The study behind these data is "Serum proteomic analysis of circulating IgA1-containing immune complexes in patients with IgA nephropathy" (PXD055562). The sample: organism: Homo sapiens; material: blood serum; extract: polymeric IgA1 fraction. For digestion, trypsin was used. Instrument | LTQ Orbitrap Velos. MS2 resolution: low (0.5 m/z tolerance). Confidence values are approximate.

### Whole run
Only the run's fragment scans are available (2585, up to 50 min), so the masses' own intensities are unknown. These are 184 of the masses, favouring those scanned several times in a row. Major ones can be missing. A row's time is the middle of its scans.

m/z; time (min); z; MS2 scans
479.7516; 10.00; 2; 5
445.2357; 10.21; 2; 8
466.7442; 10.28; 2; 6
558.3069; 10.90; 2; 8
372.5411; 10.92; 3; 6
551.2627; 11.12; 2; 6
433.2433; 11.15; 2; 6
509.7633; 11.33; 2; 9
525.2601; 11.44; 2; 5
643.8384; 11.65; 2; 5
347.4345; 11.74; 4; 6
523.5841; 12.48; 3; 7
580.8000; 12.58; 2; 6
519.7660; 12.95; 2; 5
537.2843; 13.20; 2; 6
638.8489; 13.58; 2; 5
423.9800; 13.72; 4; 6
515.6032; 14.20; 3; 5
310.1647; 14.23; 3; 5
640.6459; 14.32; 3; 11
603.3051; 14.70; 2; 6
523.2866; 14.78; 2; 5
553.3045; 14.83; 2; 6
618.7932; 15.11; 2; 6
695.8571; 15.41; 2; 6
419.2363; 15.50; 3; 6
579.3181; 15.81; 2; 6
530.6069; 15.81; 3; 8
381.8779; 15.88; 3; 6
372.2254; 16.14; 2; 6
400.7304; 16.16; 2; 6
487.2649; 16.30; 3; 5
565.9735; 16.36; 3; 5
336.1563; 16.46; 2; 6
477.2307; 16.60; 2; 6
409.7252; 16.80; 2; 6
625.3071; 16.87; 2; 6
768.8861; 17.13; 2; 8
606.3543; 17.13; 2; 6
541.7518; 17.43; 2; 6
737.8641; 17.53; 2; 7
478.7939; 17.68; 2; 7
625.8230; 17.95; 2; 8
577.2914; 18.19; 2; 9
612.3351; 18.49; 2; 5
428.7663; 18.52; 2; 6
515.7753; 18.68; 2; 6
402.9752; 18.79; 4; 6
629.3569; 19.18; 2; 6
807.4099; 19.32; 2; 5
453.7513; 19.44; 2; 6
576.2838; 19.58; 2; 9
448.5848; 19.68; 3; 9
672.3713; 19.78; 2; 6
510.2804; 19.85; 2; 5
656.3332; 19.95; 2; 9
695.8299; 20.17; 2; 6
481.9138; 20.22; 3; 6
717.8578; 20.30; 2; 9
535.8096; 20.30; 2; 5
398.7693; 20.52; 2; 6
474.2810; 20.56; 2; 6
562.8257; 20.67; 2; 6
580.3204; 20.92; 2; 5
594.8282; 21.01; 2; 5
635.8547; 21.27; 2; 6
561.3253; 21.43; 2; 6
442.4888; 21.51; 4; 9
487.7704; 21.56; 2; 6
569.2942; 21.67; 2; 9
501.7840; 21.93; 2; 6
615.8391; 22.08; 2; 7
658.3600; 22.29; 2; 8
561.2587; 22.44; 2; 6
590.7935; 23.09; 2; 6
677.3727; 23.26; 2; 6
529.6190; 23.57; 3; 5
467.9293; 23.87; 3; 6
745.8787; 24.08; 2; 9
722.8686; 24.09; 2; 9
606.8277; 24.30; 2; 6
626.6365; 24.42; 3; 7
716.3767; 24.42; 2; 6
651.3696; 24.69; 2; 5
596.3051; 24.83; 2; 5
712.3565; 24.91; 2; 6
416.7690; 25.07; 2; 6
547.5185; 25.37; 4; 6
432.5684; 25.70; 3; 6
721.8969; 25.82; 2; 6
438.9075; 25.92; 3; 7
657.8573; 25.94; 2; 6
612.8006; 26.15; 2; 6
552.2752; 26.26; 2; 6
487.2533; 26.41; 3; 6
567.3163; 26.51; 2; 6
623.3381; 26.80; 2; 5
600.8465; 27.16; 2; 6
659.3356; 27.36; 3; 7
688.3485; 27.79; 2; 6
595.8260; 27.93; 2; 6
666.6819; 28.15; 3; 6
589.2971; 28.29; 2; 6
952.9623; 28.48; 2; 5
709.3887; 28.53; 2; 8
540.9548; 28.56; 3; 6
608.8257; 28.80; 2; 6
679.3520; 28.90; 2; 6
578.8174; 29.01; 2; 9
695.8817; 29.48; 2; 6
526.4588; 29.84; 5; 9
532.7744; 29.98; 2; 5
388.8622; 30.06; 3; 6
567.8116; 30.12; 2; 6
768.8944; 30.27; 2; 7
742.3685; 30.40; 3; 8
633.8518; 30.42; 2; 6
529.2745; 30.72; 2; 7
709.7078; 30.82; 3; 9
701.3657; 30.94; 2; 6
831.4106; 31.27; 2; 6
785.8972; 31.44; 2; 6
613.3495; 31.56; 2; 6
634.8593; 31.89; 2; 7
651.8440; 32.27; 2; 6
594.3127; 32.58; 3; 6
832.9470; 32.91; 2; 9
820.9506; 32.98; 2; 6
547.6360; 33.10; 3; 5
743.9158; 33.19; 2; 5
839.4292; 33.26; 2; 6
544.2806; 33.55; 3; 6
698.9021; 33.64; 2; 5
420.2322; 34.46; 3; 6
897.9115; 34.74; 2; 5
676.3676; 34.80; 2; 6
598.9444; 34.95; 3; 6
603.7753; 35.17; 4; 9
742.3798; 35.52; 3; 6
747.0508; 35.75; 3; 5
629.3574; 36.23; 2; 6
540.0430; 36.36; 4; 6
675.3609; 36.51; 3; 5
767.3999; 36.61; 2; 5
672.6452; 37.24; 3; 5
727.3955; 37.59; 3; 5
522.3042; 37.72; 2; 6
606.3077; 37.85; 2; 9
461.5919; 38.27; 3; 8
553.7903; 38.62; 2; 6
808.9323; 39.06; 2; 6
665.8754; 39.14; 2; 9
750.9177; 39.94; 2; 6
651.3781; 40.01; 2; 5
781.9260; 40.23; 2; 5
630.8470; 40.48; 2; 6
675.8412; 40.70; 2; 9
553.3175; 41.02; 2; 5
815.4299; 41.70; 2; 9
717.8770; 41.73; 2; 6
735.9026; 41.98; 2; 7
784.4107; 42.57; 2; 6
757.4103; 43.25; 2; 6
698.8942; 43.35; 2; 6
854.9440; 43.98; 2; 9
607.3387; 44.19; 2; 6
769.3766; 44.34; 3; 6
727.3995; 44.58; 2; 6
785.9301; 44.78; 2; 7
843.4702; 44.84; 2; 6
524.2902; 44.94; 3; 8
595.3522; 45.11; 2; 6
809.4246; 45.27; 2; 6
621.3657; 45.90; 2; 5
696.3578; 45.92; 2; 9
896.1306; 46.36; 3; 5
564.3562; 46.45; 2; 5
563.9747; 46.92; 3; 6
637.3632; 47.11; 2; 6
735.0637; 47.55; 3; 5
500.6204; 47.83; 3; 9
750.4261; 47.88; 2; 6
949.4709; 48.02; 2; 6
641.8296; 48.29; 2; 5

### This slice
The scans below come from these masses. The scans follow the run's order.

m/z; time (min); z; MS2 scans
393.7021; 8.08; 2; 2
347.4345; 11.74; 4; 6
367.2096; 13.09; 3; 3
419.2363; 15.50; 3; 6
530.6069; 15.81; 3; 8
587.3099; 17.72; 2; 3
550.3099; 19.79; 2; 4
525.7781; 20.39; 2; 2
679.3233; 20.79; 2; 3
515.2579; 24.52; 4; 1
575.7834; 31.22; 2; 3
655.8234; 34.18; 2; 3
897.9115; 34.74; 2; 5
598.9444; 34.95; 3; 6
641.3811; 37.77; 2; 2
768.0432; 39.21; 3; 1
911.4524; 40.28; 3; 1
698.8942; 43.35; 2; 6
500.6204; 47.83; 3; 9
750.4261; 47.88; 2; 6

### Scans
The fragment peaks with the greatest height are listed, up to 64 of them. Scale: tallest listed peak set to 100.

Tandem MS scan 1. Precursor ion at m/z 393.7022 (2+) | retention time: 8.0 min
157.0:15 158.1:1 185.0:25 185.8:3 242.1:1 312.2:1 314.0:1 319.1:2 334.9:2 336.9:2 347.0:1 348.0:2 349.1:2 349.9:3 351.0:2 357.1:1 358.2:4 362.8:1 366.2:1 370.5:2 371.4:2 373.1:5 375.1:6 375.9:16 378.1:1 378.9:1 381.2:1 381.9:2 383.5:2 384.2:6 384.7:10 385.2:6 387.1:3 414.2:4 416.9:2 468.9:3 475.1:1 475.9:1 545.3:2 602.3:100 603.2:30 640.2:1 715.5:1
Putative peptide: ALGGDPEK, probability 95%
Peak annotations: 157.0 a2; 185.0 b2; 358.2 y7^2; 373.1 y3; 384.7 precursor-H2O^2; 414.2 b5; 602.3 y6; 603.2 y6 isotope

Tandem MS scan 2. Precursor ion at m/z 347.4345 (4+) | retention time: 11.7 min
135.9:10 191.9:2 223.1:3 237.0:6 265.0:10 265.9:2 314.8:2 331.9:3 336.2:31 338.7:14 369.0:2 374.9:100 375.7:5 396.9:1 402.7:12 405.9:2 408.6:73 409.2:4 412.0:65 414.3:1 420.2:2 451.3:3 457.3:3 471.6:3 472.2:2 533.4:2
Putative peptide: YTGTERPHLQGK, probability 98%
Peak annotations: 135.9 imm. Y; 223.1 y4^2; 237.0 a2; 265.0 b2; 374.9 y10^3; 408.6 y11^3; 471.6 b8^2

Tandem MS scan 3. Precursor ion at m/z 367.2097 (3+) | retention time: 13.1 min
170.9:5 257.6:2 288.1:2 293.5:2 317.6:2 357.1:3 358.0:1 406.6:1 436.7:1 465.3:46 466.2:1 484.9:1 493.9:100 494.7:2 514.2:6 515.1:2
Putative peptide: no peptide assigned

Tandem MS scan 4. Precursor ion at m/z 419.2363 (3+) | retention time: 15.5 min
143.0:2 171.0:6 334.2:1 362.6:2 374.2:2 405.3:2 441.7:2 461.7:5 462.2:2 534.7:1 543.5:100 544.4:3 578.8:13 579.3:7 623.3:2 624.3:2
Putative peptide: VAYLHQGIAQR, probability 99%
Peak annotations: 171.0 b2; 334.2 b3; 362.6 y9^3; 374.2 y3; 405.3 y7^2; 461.7 y8^2; 543.5 y9^2; 578.8 y10^2

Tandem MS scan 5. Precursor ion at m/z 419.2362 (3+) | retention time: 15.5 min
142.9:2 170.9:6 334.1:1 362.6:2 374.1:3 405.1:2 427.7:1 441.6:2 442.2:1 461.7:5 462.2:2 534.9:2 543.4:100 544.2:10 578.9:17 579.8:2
Same precursor as scan 4 and at about the same time. Recurring here: that scan's b2, b3, y3, y8^2, y9^2, y9^3 and y10^2.
Putative peptide: VAYLHQGIAQR, probability 99%
Peak annotations: 142.9 a2; 170.9 b2; 334.1 b3; 362.6 y9^3; 374.1 y3; 441.6 b8^2; 461.7 y8^2; 543.4 y9^2; 578.9 y10^2

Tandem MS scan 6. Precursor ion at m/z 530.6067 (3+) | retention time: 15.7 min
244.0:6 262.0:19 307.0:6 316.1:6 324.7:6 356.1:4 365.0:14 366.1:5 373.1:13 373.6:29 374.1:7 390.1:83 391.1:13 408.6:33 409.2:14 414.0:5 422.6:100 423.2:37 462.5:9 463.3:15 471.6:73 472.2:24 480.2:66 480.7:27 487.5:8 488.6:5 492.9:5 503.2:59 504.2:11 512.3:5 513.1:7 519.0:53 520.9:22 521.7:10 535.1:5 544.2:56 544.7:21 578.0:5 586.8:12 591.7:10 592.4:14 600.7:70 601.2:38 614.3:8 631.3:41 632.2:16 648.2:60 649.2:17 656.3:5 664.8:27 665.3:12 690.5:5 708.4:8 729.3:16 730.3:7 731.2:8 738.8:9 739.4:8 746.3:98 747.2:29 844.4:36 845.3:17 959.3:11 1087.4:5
Putative peptide: LPNHGEPVDQLQSR, probability 90% or LPNHGEPVNELQSR, probability 10%
Peak annotations for the leading candidate: 244.0 y2-H2O; 262.0 y2; 316.1 y5^2; 324.7 b6^2; 373.1 b7^2 or y3-NH3; 390.1 y3; 391.1 y3 isotope; 422.6 b8^2 or y11^3; 423.2 y7^2; 471.6 y8^2; 480.2 b9^2; 503.2 y4; 504.2 y4 isotope; 535.1 b10-H2O^2; 544.2 b10^2; 591.7 b11-H2O^2; 600.7 b11^2; 614.3 y5-NH3; 631.3 y5; 632.2 y5 isotope; 648.2 b6; 649.2 b6 isotope; 664.8 b12^2; 690.5 y12^2; 708.4 b13^2; 729.3 y6-NH3; 730.3 y6-NH3 isotope; 738.8 y13^2; 746.3 y6; 747.2 y6 isotope; 844.4 b8; 959.3 b9; 1087.4 b10

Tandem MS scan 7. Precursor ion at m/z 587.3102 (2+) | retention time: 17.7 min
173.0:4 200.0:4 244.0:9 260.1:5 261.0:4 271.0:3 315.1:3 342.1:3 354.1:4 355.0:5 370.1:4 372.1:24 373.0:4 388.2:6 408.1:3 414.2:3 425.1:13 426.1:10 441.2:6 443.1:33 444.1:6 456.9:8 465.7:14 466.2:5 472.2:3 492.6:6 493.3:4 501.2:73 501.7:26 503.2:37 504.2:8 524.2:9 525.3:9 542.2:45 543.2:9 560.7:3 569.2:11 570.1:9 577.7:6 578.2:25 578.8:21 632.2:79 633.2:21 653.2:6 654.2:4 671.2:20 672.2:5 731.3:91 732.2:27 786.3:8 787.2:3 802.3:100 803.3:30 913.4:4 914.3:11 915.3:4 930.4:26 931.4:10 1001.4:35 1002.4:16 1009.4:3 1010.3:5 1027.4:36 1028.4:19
Putative peptide: TAAQAVEDQIK, probability 99%
Peak annotations: 173.0 b2; 244.0 b3; 260.1 y2; 354.1 b4-H2O; 370.1 y3-H2O; 372.1 b4; 373.0 b4 isotope; 388.2 y3; 425.1 b5-H2O; 443.1 b5; 444.1 b5 isotope; 465.7 y8^2; 501.2 y9^2; 503.2 y4; 504.2 y4 isotope; 524.2 b6-H2O; 542.2 b6; 543.2 b6 isotope; 578.2 precursor-H2O^2; 632.2 y5; 633.2 y5 isotope; 653.2 b7-H2O; 671.2 b7; 672.2 b7 isotope; 731.3 y6; 732.2 y6 isotope; 786.3 b8; 787.2 b8 isotope; 802.3 y7; 803.3 y7 isotope; 913.4 y8-NH3; 914.3 b9; 915.3 b9 isotope; 930.4 y8; 931.4 y8 isotope; 1001.4 y9; 1002.4 y9 isotope; 1009.4 b10-H2O; 1010.3 b10-NH3; 1027.4 b10; 1028.4 b10 isotope

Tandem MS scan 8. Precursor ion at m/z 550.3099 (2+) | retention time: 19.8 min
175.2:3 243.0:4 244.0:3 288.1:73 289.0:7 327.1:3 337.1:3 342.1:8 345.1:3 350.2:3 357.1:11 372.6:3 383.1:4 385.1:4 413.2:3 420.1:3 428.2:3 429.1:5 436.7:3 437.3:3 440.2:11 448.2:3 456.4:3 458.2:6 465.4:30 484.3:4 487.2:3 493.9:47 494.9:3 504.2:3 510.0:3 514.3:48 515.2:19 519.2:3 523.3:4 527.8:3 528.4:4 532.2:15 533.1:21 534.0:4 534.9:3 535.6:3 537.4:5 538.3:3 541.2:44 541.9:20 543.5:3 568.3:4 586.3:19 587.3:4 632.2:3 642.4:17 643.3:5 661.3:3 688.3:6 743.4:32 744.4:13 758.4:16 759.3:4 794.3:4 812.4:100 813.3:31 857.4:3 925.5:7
Putative peptide: ENITPSGLLR, probability 95%
Peak annotations: 175.2 y1; 288.1 y2; 357.1 b3; 440.2 b4-H2O; 541.2 precursor-H2O^2; 642.4 y6; 643.3 y6 isotope; 743.4 y7; 744.4 y7 isotope; 794.3 b8-H2O; 812.4 b8; 813.3 b8 isotope; 925.5 b9

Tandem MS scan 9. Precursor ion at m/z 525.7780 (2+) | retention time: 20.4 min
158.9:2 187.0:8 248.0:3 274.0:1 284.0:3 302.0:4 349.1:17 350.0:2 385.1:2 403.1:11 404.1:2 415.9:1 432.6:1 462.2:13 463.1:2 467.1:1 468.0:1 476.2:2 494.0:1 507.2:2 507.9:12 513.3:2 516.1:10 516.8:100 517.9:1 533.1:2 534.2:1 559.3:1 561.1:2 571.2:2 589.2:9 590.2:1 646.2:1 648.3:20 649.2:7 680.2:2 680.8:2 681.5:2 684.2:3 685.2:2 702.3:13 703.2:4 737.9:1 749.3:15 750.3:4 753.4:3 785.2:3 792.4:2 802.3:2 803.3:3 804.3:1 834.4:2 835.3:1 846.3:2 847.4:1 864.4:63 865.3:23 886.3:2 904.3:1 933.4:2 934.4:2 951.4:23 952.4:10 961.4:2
Putative peptide: VSDTWITTK, probability 99%
Peak annotations: 187.0 b2; 248.0 y2; 284.0 b3-H2O; 302.0 b3; 349.1 y3; 350.0 y3 isotope; 403.1 b4; 404.1 b4 isotope; 462.2 y4; 463.1 y4 isotope; 516.8 precursor-H2O^2; 571.2 b5-H2O; 589.2 b5; 590.2 b5 isotope; 648.3 y5; 649.2 y5 isotope; 684.2 b6-H2O; 685.2 b6-H2O isotope; 702.3 b6; 703.2 b6 isotope; 749.3 y6; 750.3 y6 isotope; 785.2 b7-H2O; 803.3 b7; 804.3 b7 isotope; 864.4 y7; 865.3 y7 isotope; 886.3 b8-H2O; 934.4 y8-NH3; 951.4 y8; 952.4 y8 isotope

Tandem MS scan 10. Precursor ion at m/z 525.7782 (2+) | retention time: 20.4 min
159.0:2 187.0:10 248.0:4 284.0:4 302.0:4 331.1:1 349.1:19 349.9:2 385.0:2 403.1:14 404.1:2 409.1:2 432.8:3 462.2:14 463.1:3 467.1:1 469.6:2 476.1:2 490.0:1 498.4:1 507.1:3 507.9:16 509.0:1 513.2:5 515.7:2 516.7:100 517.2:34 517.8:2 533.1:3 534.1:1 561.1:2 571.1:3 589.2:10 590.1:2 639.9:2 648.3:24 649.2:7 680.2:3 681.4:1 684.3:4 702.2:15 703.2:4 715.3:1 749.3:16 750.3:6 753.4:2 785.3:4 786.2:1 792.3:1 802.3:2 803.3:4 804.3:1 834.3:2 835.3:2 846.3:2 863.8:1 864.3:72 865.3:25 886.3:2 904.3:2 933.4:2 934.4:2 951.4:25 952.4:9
Same precursor as scan 9 and at about the same time. Shared peaks include that scan's b7, y2, y3, y4, y5, y6, y7 and y8.
Putative peptide: VSDTWITTK, probability 99%
Peak annotations: 187.0 b2; 248.0 y2; 284.0 b3-H2O; 302.0 b3; 349.1 y3; 403.1 b4; 404.1 b4 isotope; 432.8 y7^2; 462.2 y4; 463.1 y4 isotope; 516.7 precursor-H2O^2; 571.1 b5-H2O; 589.2 b5; 590.1 b5 isotope; 648.3 y5; 649.2 y5 isotope; 684.3 b6-H2O; 702.2 b6; 703.2 b6 isotope; 749.3 y6; 750.3 y6 isotope; 785.3 b7-H2O; 786.2 b7-H2O isotope; 803.3 b7; 804.3 b7 isotope; 846.3 y7-H2O; 864.3 y7; 865.3 y7 isotope; 886.3 b8-H2O; 904.3 b8; 933.4 y8-H2O; 951.4 y8; 952.4 y8 isotope

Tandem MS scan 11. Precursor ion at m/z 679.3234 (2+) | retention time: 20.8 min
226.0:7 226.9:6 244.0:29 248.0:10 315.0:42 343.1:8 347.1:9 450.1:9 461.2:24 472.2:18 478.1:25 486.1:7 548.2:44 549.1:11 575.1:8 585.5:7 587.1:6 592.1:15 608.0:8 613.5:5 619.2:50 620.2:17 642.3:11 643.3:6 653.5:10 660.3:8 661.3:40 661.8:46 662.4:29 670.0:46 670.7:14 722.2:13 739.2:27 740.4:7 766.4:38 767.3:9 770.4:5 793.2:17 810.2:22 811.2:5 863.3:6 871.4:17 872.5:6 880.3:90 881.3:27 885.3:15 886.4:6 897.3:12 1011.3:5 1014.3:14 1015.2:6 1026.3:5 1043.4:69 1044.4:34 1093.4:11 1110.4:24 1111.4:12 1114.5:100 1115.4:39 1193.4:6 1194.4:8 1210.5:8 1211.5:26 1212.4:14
Putative peptide: DQAYNFASNVTK, probability 99%
Peak annotations: 226.0 b2-H2O; 244.0 b2; 248.0 y2; 315.0 b3; 347.1 y3; 450.1 a4; 461.2 y4; 478.1 b4; 548.2 y5; 549.1 y5 isotope; 575.1 b5-NH3; 592.1 b5; 619.2 y6; 620.2 y6 isotope; 670.0 precursor-H2O^2; 722.2 b6-NH3; 739.2 b6; 740.4 b6 isotope; 766.4 y7; 767.3 y7 isotope; 793.2 b7-NH3; 810.2 b7; 811.2 b7 isotope; 863.3 y8-NH3; 880.3 y8; 881.3 y8 isotope; 897.3 b8; 1011.3 b9; 1026.3 y9-NH3; 1043.4 y9; 1044.4 y9 isotope; 1093.4 b10-NH3; 1110.4 b10; 1111.4 b10 isotope; 1114.5 y10; 1115.4 y10 isotope; 1193.4 b11-H2O; 1194.4 b11-NH3; 1211.5 b11; 1212.4 b11 isotope

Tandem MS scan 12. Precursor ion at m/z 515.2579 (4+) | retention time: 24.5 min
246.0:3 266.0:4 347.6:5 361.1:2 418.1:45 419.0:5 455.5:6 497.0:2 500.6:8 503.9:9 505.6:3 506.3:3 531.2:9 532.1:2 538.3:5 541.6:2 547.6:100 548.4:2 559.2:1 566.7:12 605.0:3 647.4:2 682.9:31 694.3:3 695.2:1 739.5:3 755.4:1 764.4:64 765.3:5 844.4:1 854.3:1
Putative peptide: HSDKPLHDISYAYLGDAR, probability 90%
Peak annotations: 246.0 y2; 266.0 y5^2; 347.6 y6^2; 361.1 y3; 418.1 y4; 419.0 y4 isotope; 503.9 b13-H2O^3; 531.2 y5; 532.1 y5 isotope; 547.6 b14^3; 566.7 b15^3; 647.4 b11^2; 682.9 b12^2; 694.3 y6; 695.2 y6 isotope; 764.4 b13^2

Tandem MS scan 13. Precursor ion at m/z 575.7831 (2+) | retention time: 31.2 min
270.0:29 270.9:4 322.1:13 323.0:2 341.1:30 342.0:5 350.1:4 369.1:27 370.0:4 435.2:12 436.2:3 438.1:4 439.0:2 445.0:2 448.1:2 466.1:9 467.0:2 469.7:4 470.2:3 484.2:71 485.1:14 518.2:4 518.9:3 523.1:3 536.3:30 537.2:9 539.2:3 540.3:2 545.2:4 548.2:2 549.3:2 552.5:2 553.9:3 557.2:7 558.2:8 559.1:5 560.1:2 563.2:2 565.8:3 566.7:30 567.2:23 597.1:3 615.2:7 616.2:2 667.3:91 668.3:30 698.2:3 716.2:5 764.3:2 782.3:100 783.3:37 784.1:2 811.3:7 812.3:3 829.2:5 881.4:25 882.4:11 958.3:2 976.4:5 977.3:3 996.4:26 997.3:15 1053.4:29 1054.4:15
Putative peptide: PGDVDMTIFR, probability 99%
Peak annotations: 270.0 b3; 322.1 y2; 341.1 a4; 369.1 b4; 370.0 b4 isotope; 435.2 y3; 436.2 y3 isotope; 466.1 b5-H2O; 467.0 b5-H2O isotope; 484.2 b5; 485.1 b5 isotope; 536.3 y4; 537.2 y4 isotope; 566.7 precursor-H2O^2; 597.1 b6-H2O; 615.2 b6; 616.2 b6 isotope; 667.3 y5; 668.3 y5 isotope; 698.2 b7-H2O; 716.2 b7; 764.3 y6-H2O; 782.3 y6; 783.3 y6 isotope; 811.3 b8-H2O; 812.3 b8-H2O isotope; 829.2 b8; 881.4 y7; 882.4 y7 isotope; 958.3 b9-H2O; 976.4 b9; 977.3 b9 isotope; 996.4 y8; 997.3 y8 isotope; 1053.4 y9; 1054.4 y9 isotope

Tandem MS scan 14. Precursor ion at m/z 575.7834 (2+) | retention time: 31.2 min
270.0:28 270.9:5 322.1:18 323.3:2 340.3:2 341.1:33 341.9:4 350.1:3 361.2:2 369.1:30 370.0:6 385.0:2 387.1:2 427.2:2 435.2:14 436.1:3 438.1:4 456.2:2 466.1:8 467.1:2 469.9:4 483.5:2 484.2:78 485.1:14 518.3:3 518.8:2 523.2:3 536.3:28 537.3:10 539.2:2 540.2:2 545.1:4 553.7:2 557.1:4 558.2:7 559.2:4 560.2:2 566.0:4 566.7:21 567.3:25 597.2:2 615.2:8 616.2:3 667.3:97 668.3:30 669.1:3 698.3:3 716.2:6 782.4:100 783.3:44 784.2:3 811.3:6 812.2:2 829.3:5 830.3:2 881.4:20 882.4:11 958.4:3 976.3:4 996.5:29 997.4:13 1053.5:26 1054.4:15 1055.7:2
The same precursor as scan 13 and at about the same time. Recurring here: scan 13's y2, y3, y4, y5, y6, y7, y8 and y9.
Putative peptide: PGDVDMTIFR, probability 99%
Peak annotations: 270.0 b3; 322.1 y2; 341.1 a4; 369.1 b4; 370.0 b4 isotope; 435.2 y3; 436.1 y3 isotope; 466.1 b5-H2O; 467.1 b5-H2O isotope; 484.2 b5; 485.1 b5 isotope; 536.3 y4; 537.3 y4 isotope; 566.7 precursor-H2O^2; 597.2 b6-H2O; 615.2 b6; 616.2 b6 isotope; 667.3 y5; 668.3 y5 isotope; 698.3 b7-H2O; 716.2 b7; 782.4 y6; 783.3 y6 isotope; 811.3 b8-H2O; 812.2 b8-H2O isotope; 829.3 b8; 830.3 b8 isotope; 881.4 y7; 882.4 y7 isotope; 958.4 b9-H2O; 976.3 b9; 996.5 y8; 997.4 y8 isotope; 1053.5 y9; 1054.4 y9 isotope

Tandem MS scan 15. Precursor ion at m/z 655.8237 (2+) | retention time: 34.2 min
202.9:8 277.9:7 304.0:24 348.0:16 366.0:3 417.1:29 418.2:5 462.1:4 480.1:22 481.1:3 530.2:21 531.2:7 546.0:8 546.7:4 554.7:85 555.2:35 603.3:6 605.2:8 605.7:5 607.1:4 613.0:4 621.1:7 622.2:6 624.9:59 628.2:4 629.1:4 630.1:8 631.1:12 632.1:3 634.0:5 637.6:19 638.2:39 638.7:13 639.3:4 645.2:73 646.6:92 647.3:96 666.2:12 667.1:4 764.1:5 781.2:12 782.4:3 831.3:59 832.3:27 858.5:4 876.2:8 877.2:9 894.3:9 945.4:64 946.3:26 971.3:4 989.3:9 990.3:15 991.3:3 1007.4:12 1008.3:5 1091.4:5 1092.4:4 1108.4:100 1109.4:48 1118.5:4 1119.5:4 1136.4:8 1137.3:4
Putative peptide: TTYNWDLIER, probability 99%
Peak annotations: 202.9 b2; 304.0 y2; 348.0 b3-H2O; 366.0 b3; 417.1 y3; 418.2 y3 isotope; 462.1 b4-H2O; 480.1 b4; 481.1 b4 isotope; 530.2 y4; 531.2 y4 isotope; 554.7 y8^2; 605.2 y9^2; 628.2 y5-NH3; 645.2 y5; 646.6 precursor-H2O^2; 666.2 b5; 667.1 b5 isotope; 764.1 b6-NH3; 781.2 b6; 782.4 b6 isotope; 831.3 y6; 832.3 y6 isotope; 876.2 b7-H2O; 877.2 b7-NH3; 894.3 b7; 945.4 y7; 946.3 y7 isotope; 989.3 b8-H2O; 990.3 b8-NH3; 991.3 b8-NH3 isotope; 1007.4 b8; 1008.3 b8 isotope; 1091.4 y8-NH3; 1092.4 y8-NH3 isotope; 1108.4 y8; 1109.4 y8 isotope; 1118.5 b9-H2O; 1119.5 b9-NH3; 1136.4 b9; 1137.3 b9 isotope

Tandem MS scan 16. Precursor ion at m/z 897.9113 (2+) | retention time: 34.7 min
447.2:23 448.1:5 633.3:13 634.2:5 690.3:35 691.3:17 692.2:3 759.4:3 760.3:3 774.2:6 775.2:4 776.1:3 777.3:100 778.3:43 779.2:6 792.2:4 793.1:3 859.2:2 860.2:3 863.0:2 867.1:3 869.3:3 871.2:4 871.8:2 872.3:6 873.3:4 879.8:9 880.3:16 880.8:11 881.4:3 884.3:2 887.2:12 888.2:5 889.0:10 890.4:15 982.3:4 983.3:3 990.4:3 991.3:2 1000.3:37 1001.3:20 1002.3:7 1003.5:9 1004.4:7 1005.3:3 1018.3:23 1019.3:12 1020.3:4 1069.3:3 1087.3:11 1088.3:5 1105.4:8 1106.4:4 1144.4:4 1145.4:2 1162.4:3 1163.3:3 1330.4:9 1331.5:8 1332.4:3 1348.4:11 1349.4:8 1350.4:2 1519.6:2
Putative peptide: SDEEIDESISWGGKSR, probability 75% or SDEEIDESISGWGKSR, probability 10%
Peak annotations for the leading candidate: 447.2 y4; 448.1 y4 isotope; 690.3 y6; 691.3 y6 isotope; 759.4 y7-H2O; 777.3 y7; 778.3 y7 isotope; 872.3 y8-H2O; 887.2 b8-H2O; 888.2 b8-H2O isotope; 889.0 precursor-H2O^2; 890.4 y8; 990.4 a9; 1000.3 b9-H2O; 1001.3 b9-H2O isotope; 1018.3 b9; 1019.3 b9 isotope; 1087.3 b10-H2O; 1088.3 b10-H2O isotope; 1105.4 b10; 1330.4 b12-H2O; 1331.5 b12-H2O isotope; 1348.4 b12; 1349.4 b12 isotope

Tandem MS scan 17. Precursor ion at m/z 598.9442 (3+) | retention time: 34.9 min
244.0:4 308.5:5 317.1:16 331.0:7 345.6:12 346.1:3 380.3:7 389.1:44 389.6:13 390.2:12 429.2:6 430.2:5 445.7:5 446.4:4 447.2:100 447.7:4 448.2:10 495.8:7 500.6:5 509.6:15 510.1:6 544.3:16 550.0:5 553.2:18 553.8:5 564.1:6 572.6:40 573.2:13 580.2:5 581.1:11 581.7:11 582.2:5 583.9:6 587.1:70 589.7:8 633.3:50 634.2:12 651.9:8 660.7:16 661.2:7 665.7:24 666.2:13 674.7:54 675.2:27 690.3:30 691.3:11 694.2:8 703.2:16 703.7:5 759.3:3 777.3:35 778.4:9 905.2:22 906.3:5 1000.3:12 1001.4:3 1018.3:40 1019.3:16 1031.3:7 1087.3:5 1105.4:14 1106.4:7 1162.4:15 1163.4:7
Putative peptide: SDEEIDESISWGGKSR, probability 80% or SDEEIDESISGWGKSR, probability 10%
Peak annotations for the leading candidate: 345.6 y6^2 or b6^2; 389.1 y7^2; 390.2 y3; 429.2 y4-H2O; 447.2 y4; 500.6 b9-H2O^2; 509.6 b9^2; 544.3 b10-H2O^2; 553.2 b10^2; 553.8 y10^2; 661.2 a6; 665.7 b12-H2O^2; 674.7 b12^2; 690.3 y6; 691.3 y6 isotope; 694.2 b13-H2O^2; 703.2 b13^2; 759.3 y7-H2O; 777.3 y7; 778.4 y7 isotope; 905.2 b8; 906.3 b8 isotope; 1000.3 b9-H2O; 1001.4 b9-H2O isotope; 1018.3 b9; 1019.3 b9 isotope; 1087.3 b10-H2O; 1105.4 b10

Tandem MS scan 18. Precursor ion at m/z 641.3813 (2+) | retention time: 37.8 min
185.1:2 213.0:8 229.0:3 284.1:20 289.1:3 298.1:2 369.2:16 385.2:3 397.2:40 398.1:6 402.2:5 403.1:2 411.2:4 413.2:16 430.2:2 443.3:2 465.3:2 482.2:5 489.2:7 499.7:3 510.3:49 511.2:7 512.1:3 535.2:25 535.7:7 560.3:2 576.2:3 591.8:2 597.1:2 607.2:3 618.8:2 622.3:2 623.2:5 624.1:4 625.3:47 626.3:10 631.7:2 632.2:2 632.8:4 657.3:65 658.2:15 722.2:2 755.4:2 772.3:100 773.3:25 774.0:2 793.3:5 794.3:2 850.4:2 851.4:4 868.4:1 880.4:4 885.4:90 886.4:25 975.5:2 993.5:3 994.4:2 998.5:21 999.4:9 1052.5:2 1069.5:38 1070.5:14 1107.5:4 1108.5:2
Putative peptide: VIAILDPASLNR, probability 99%
Peak annotations: 185.1 a2; 213.0 b2; 284.1 b3; 289.1 y2; 369.2 a4; 385.2 y3-NH3; 397.2 b4; 398.1 b4 isotope; 402.2 y3; 403.1 y3 isotope; 482.2 a5; 489.2 y4; 499.7 y9^2; 510.3 b5; 511.2 b5 isotope; 535.2 y10^2; 560.3 y5; 607.2 b6-H2O; 625.3 b6; 626.3 b6 isotope; 657.3 y6; 658.2 y6 isotope; 772.3 y7; 773.3 y7 isotope; 793.3 b8; 794.3 b8 isotope; 880.4 b9; 885.4 y8; 886.4 y8 isotope; 975.5 b10-H2O; 993.5 b10; 994.4 b10 isotope; 998.5 y9; 999.4 y9 isotope; 1069.5 y10; 1070.5 y10 isotope; 1107.5 b11; 1108.5 b11 isotope

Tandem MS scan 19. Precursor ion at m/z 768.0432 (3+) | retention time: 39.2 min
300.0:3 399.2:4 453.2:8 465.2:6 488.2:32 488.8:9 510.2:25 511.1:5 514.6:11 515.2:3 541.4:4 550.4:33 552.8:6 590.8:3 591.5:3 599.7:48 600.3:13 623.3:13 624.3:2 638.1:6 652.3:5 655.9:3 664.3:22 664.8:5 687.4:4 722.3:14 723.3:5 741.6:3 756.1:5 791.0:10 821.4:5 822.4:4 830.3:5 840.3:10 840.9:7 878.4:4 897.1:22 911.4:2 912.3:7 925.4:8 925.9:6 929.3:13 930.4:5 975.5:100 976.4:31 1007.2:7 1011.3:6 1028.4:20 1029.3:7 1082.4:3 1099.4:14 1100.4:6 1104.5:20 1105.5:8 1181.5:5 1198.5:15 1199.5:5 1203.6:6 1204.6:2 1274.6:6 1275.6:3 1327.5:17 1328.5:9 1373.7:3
Putative peptide: QWDDGNNVVAVEPGVVIGYDR, probability 99%
Peak annotations: 453.2 y3; 488.2 y9^2; 510.2 y4; 511.1 y4 isotope; 514.6 b9^2; 550.4 b10^2; 552.8 y10^2; 590.8 b11-H2O^2; 599.7 b11^2; 623.3 y5; 624.3 y5 isotope; 664.3 b12^2; 687.4 y13^2; 722.3 y6; 723.3 y6 isotope; 791.0 b15^2; 821.4 y7; 830.3 b7; 840.3 b16^2; 878.4 y8; 897.1 b17^2; 911.4 b8-H2O; 912.3 b8-NH3; 925.4 b18^2; 929.3 b8; 930.4 b8 isotope; 975.5 y9; 976.4 y9 isotope; 1011.3 b9-NH3; 1028.4 b9; 1029.3 b9 isotope; 1082.4 b10-NH3; 1099.4 b10; 1100.4 b10 isotope; 1104.5 y10; 1105.5 y10 isotope; 1181.5 b11-NH3; 1198.5 b11; 1199.5 b11 isotope; 1203.6 y11; 1204.6 y11 isotope; 1274.6 y12; 1275.6 y12 isotope; 1327.5 b12; 1328.5 b12 isotope; 1373.7 y13

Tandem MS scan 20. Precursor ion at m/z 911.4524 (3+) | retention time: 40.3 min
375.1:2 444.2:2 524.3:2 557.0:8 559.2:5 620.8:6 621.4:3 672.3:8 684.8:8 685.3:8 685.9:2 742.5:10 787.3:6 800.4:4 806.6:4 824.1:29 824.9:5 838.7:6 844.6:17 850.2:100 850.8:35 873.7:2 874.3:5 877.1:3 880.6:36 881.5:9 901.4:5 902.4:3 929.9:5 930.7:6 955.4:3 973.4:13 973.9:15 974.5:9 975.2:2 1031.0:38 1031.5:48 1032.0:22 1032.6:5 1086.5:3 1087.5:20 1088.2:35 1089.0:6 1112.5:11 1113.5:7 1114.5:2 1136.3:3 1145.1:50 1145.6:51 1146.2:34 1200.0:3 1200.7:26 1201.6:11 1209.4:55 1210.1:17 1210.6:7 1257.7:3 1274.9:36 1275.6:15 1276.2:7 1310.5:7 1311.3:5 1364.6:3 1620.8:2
Putative peptide: LAMQDIDSVIYDGAKPNPSVENVEK, probability 99%
Peak annotations: 375.1 y3; 444.2 b4; 557.0 y10^2; 559.2 b5; 672.3 b6; 684.8 y13^2; 742.5 y14^2; 806.6 y22^3; 824.1 y15^2; 850.2 y23^3; 874.3 b8; 880.6 y16^2; 901.4 y8; 902.4 y8 isotope; 929.9 y17^2; 955.4 b9-H2O; 973.9 y18^2; 1031.0 y19^2; 1086.5 b10; 1087.5 y20^2; 1112.5 y10; 1113.5 y10 isotope; 1145.1 y21^2; 1209.4 y22^2; 1274.9 y23^2; 1364.6 b12; 1620.8 b15

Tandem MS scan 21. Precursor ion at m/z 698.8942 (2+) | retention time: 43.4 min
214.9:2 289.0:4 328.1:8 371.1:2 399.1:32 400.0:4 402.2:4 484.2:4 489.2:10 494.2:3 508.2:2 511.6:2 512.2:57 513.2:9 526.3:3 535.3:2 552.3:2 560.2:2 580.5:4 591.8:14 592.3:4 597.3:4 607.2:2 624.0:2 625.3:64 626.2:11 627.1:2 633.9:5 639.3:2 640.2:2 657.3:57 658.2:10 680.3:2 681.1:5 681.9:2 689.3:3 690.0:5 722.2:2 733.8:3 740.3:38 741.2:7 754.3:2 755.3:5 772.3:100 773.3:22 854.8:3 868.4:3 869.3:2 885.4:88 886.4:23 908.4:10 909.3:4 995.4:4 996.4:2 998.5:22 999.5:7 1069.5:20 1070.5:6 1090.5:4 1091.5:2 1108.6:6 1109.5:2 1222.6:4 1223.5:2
Compared with scan 18, the neutral mass is about 115.03 Da heavier. Recurring here: scan 18's y4, y5, y6, y7, y8, y9, y10 and y10^2. Moved by the same mass: scan 18's b2 to 328.1 (b3 here), b3 to 399.1 (b4 here), b4 to 512.2 (b5 here), b5 to 625.3 (b6 here), b6 to 740.3 (b7 here).
Putative peptide: DVIAILDPASLNR, probability 99%
Peak annotations: 289.0 y2; 328.1 b3; 371.1 a4; 399.1 b4; 400.0 b4 isotope; 402.2 y3; 484.2 a5; 489.2 y4; 494.2 b5-H2O; 512.2 b5; 513.2 b5 isotope; 535.3 y10^2; 560.2 y5; 591.8 y11^2; 597.3 a6; 607.2 b6-H2O; 625.3 b6; 626.2 b6 isotope; 639.3 y6-H2O; 657.3 y6; 658.2 y6 isotope; 740.3 b7; 741.2 b7 isotope; 754.3 y7-H2O; 755.3 y7-NH3; 772.3 y7; 773.3 y7 isotope; 868.4 y8-NH3; 869.3 y8-NH3 isotope; 885.4 y8; 886.4 y8 isotope; 908.4 b9; 909.3 b9 isotope; 995.4 b10; 996.4 b10 isotope; 998.5 y9; 999.5 y9 isotope; 1069.5 y10; 1070.5 y10 isotope; 1090.5 b11-H2O; 1108.6 b11; 1109.5 b11 isotope; 1222.6 b12; 1223.5 b12 isotope

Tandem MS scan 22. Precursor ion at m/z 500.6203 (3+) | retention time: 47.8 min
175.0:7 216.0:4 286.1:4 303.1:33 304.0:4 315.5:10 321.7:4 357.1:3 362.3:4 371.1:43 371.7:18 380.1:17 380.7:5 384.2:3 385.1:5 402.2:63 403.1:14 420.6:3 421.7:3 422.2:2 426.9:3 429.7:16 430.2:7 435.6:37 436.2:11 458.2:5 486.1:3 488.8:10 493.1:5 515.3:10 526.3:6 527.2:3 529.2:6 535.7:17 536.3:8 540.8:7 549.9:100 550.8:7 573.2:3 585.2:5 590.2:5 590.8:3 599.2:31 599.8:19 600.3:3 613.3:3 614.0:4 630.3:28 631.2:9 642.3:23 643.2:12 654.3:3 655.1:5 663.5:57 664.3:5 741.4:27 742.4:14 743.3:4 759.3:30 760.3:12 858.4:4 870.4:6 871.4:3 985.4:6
Putative peptide: SKLEALVEDLVQR, probability 95%
Peak annotations: 175.0 y1; 216.0 b2; 286.1 y2-NH3; 303.1 y2; 315.5 y5^2; 321.7 b6^2; 371.1 b7^2; 380.1 y6^2; 384.2 y3-H2O; 385.1 y3-NH3; 402.2 y3; 403.1 y3 isotope; 429.7 y7^2; 435.6 b8^2; 458.2 b4; 493.1 b9^2; 515.3 y4; 529.2 b5; 549.9 b10^2; 599.2 b11^2; 630.3 y5; 631.2 y5 isotope; 642.3 b6; 643.2 b6 isotope; 663.5 b12^2; 741.4 b7; 742.4 b7 isotope; 759.3 y6; 760.3 y6 isotope; 858.4 y7; 870.4 b8; 871.4 b8 isotope; 985.4 b9

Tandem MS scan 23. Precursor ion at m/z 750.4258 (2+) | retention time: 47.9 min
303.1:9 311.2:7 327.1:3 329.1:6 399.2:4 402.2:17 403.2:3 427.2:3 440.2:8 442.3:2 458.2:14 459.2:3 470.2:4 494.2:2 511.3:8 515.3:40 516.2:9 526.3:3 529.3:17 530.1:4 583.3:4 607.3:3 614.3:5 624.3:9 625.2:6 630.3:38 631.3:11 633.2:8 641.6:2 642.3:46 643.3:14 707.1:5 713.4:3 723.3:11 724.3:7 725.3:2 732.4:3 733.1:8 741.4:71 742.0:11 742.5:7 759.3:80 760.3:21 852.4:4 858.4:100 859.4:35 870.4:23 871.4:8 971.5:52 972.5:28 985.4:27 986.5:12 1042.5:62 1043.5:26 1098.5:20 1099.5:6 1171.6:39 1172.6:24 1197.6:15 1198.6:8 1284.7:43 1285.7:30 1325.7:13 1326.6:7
The same neutral mass as scan 22, in a different charge state and at about the same time. The peaks in common include scan 22's b8, b9, y2, y3, y4, y5, y6 and y7.
Putative peptide: SKLEALVEDLVQR, probability 99%
Peak annotations: 303.1 y2; 311.2 b3-H2O; 329.1 b3; 402.2 y3; 403.2 y3 isotope; 440.2 b4-H2O; 458.2 b4; 459.2 b4 isotope; 511.3 b5-H2O; 515.3 y4; 516.2 y4 isotope; 529.3 b5; 530.1 b5 isotope; 614.3 a6; 624.3 b6-H2O; 630.3 y5; 631.3 y5 isotope; 642.3 b6; 643.3 b6 isotope; 707.1 y12^2; 713.4 a7; 723.3 b7-H2O; 759.3 y6; 760.3 y6 isotope; 852.4 b8-H2O; 858.4 y7; 859.4 y7 isotope; 870.4 b8; 871.4 b8 isotope; 971.5 y8; 972.5 y8 isotope; 985.4 b9; 986.5 b9 isotope; 1042.5 y9; 1043.5 y9 isotope; 1098.5 b10; 1099.5 b10 isotope; 1171.6 y10; 1172.6 y10 isotope; 1197.6 b11; 1198.6 b11 isotope; 1284.7 y11; 1285.7 y11 isotope; 1325.7 b12; 1326.6 b12 isotope

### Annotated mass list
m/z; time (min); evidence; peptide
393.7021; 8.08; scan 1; ALGGDPEK
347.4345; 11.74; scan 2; YTGTERPHLQGK
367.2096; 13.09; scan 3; unknown
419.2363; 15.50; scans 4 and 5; VAYLHQGIAQR
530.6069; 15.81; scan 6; LPNHGEPVDQLQSR
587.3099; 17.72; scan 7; TAAQAVEDQIK
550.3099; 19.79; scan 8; ENITPSGLLR
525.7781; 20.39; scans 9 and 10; VSDTWITTK
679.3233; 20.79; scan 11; DQAYNFASNVTK
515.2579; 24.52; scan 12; HSDKPLHDISYAYLGDAR
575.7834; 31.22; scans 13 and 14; PGDVDMTIFR
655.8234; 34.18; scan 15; TTYNWDLIER
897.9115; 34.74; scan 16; SDEEIDESISWGGKSR (uncertain)
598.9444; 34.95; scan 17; SDEEIDESISWGGKSR (uncertain)
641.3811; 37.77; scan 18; VIAILDPASLNR
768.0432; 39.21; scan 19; QWDDGNNVVAVEPGVVIGYDR
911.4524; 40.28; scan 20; LAMQDIDSVIYDGAKPNPSVENVEK
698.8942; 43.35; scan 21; DVIAILDPASLNR
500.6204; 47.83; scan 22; SKLEALVEDLVQR
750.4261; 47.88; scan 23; SKLEALVEDLVQR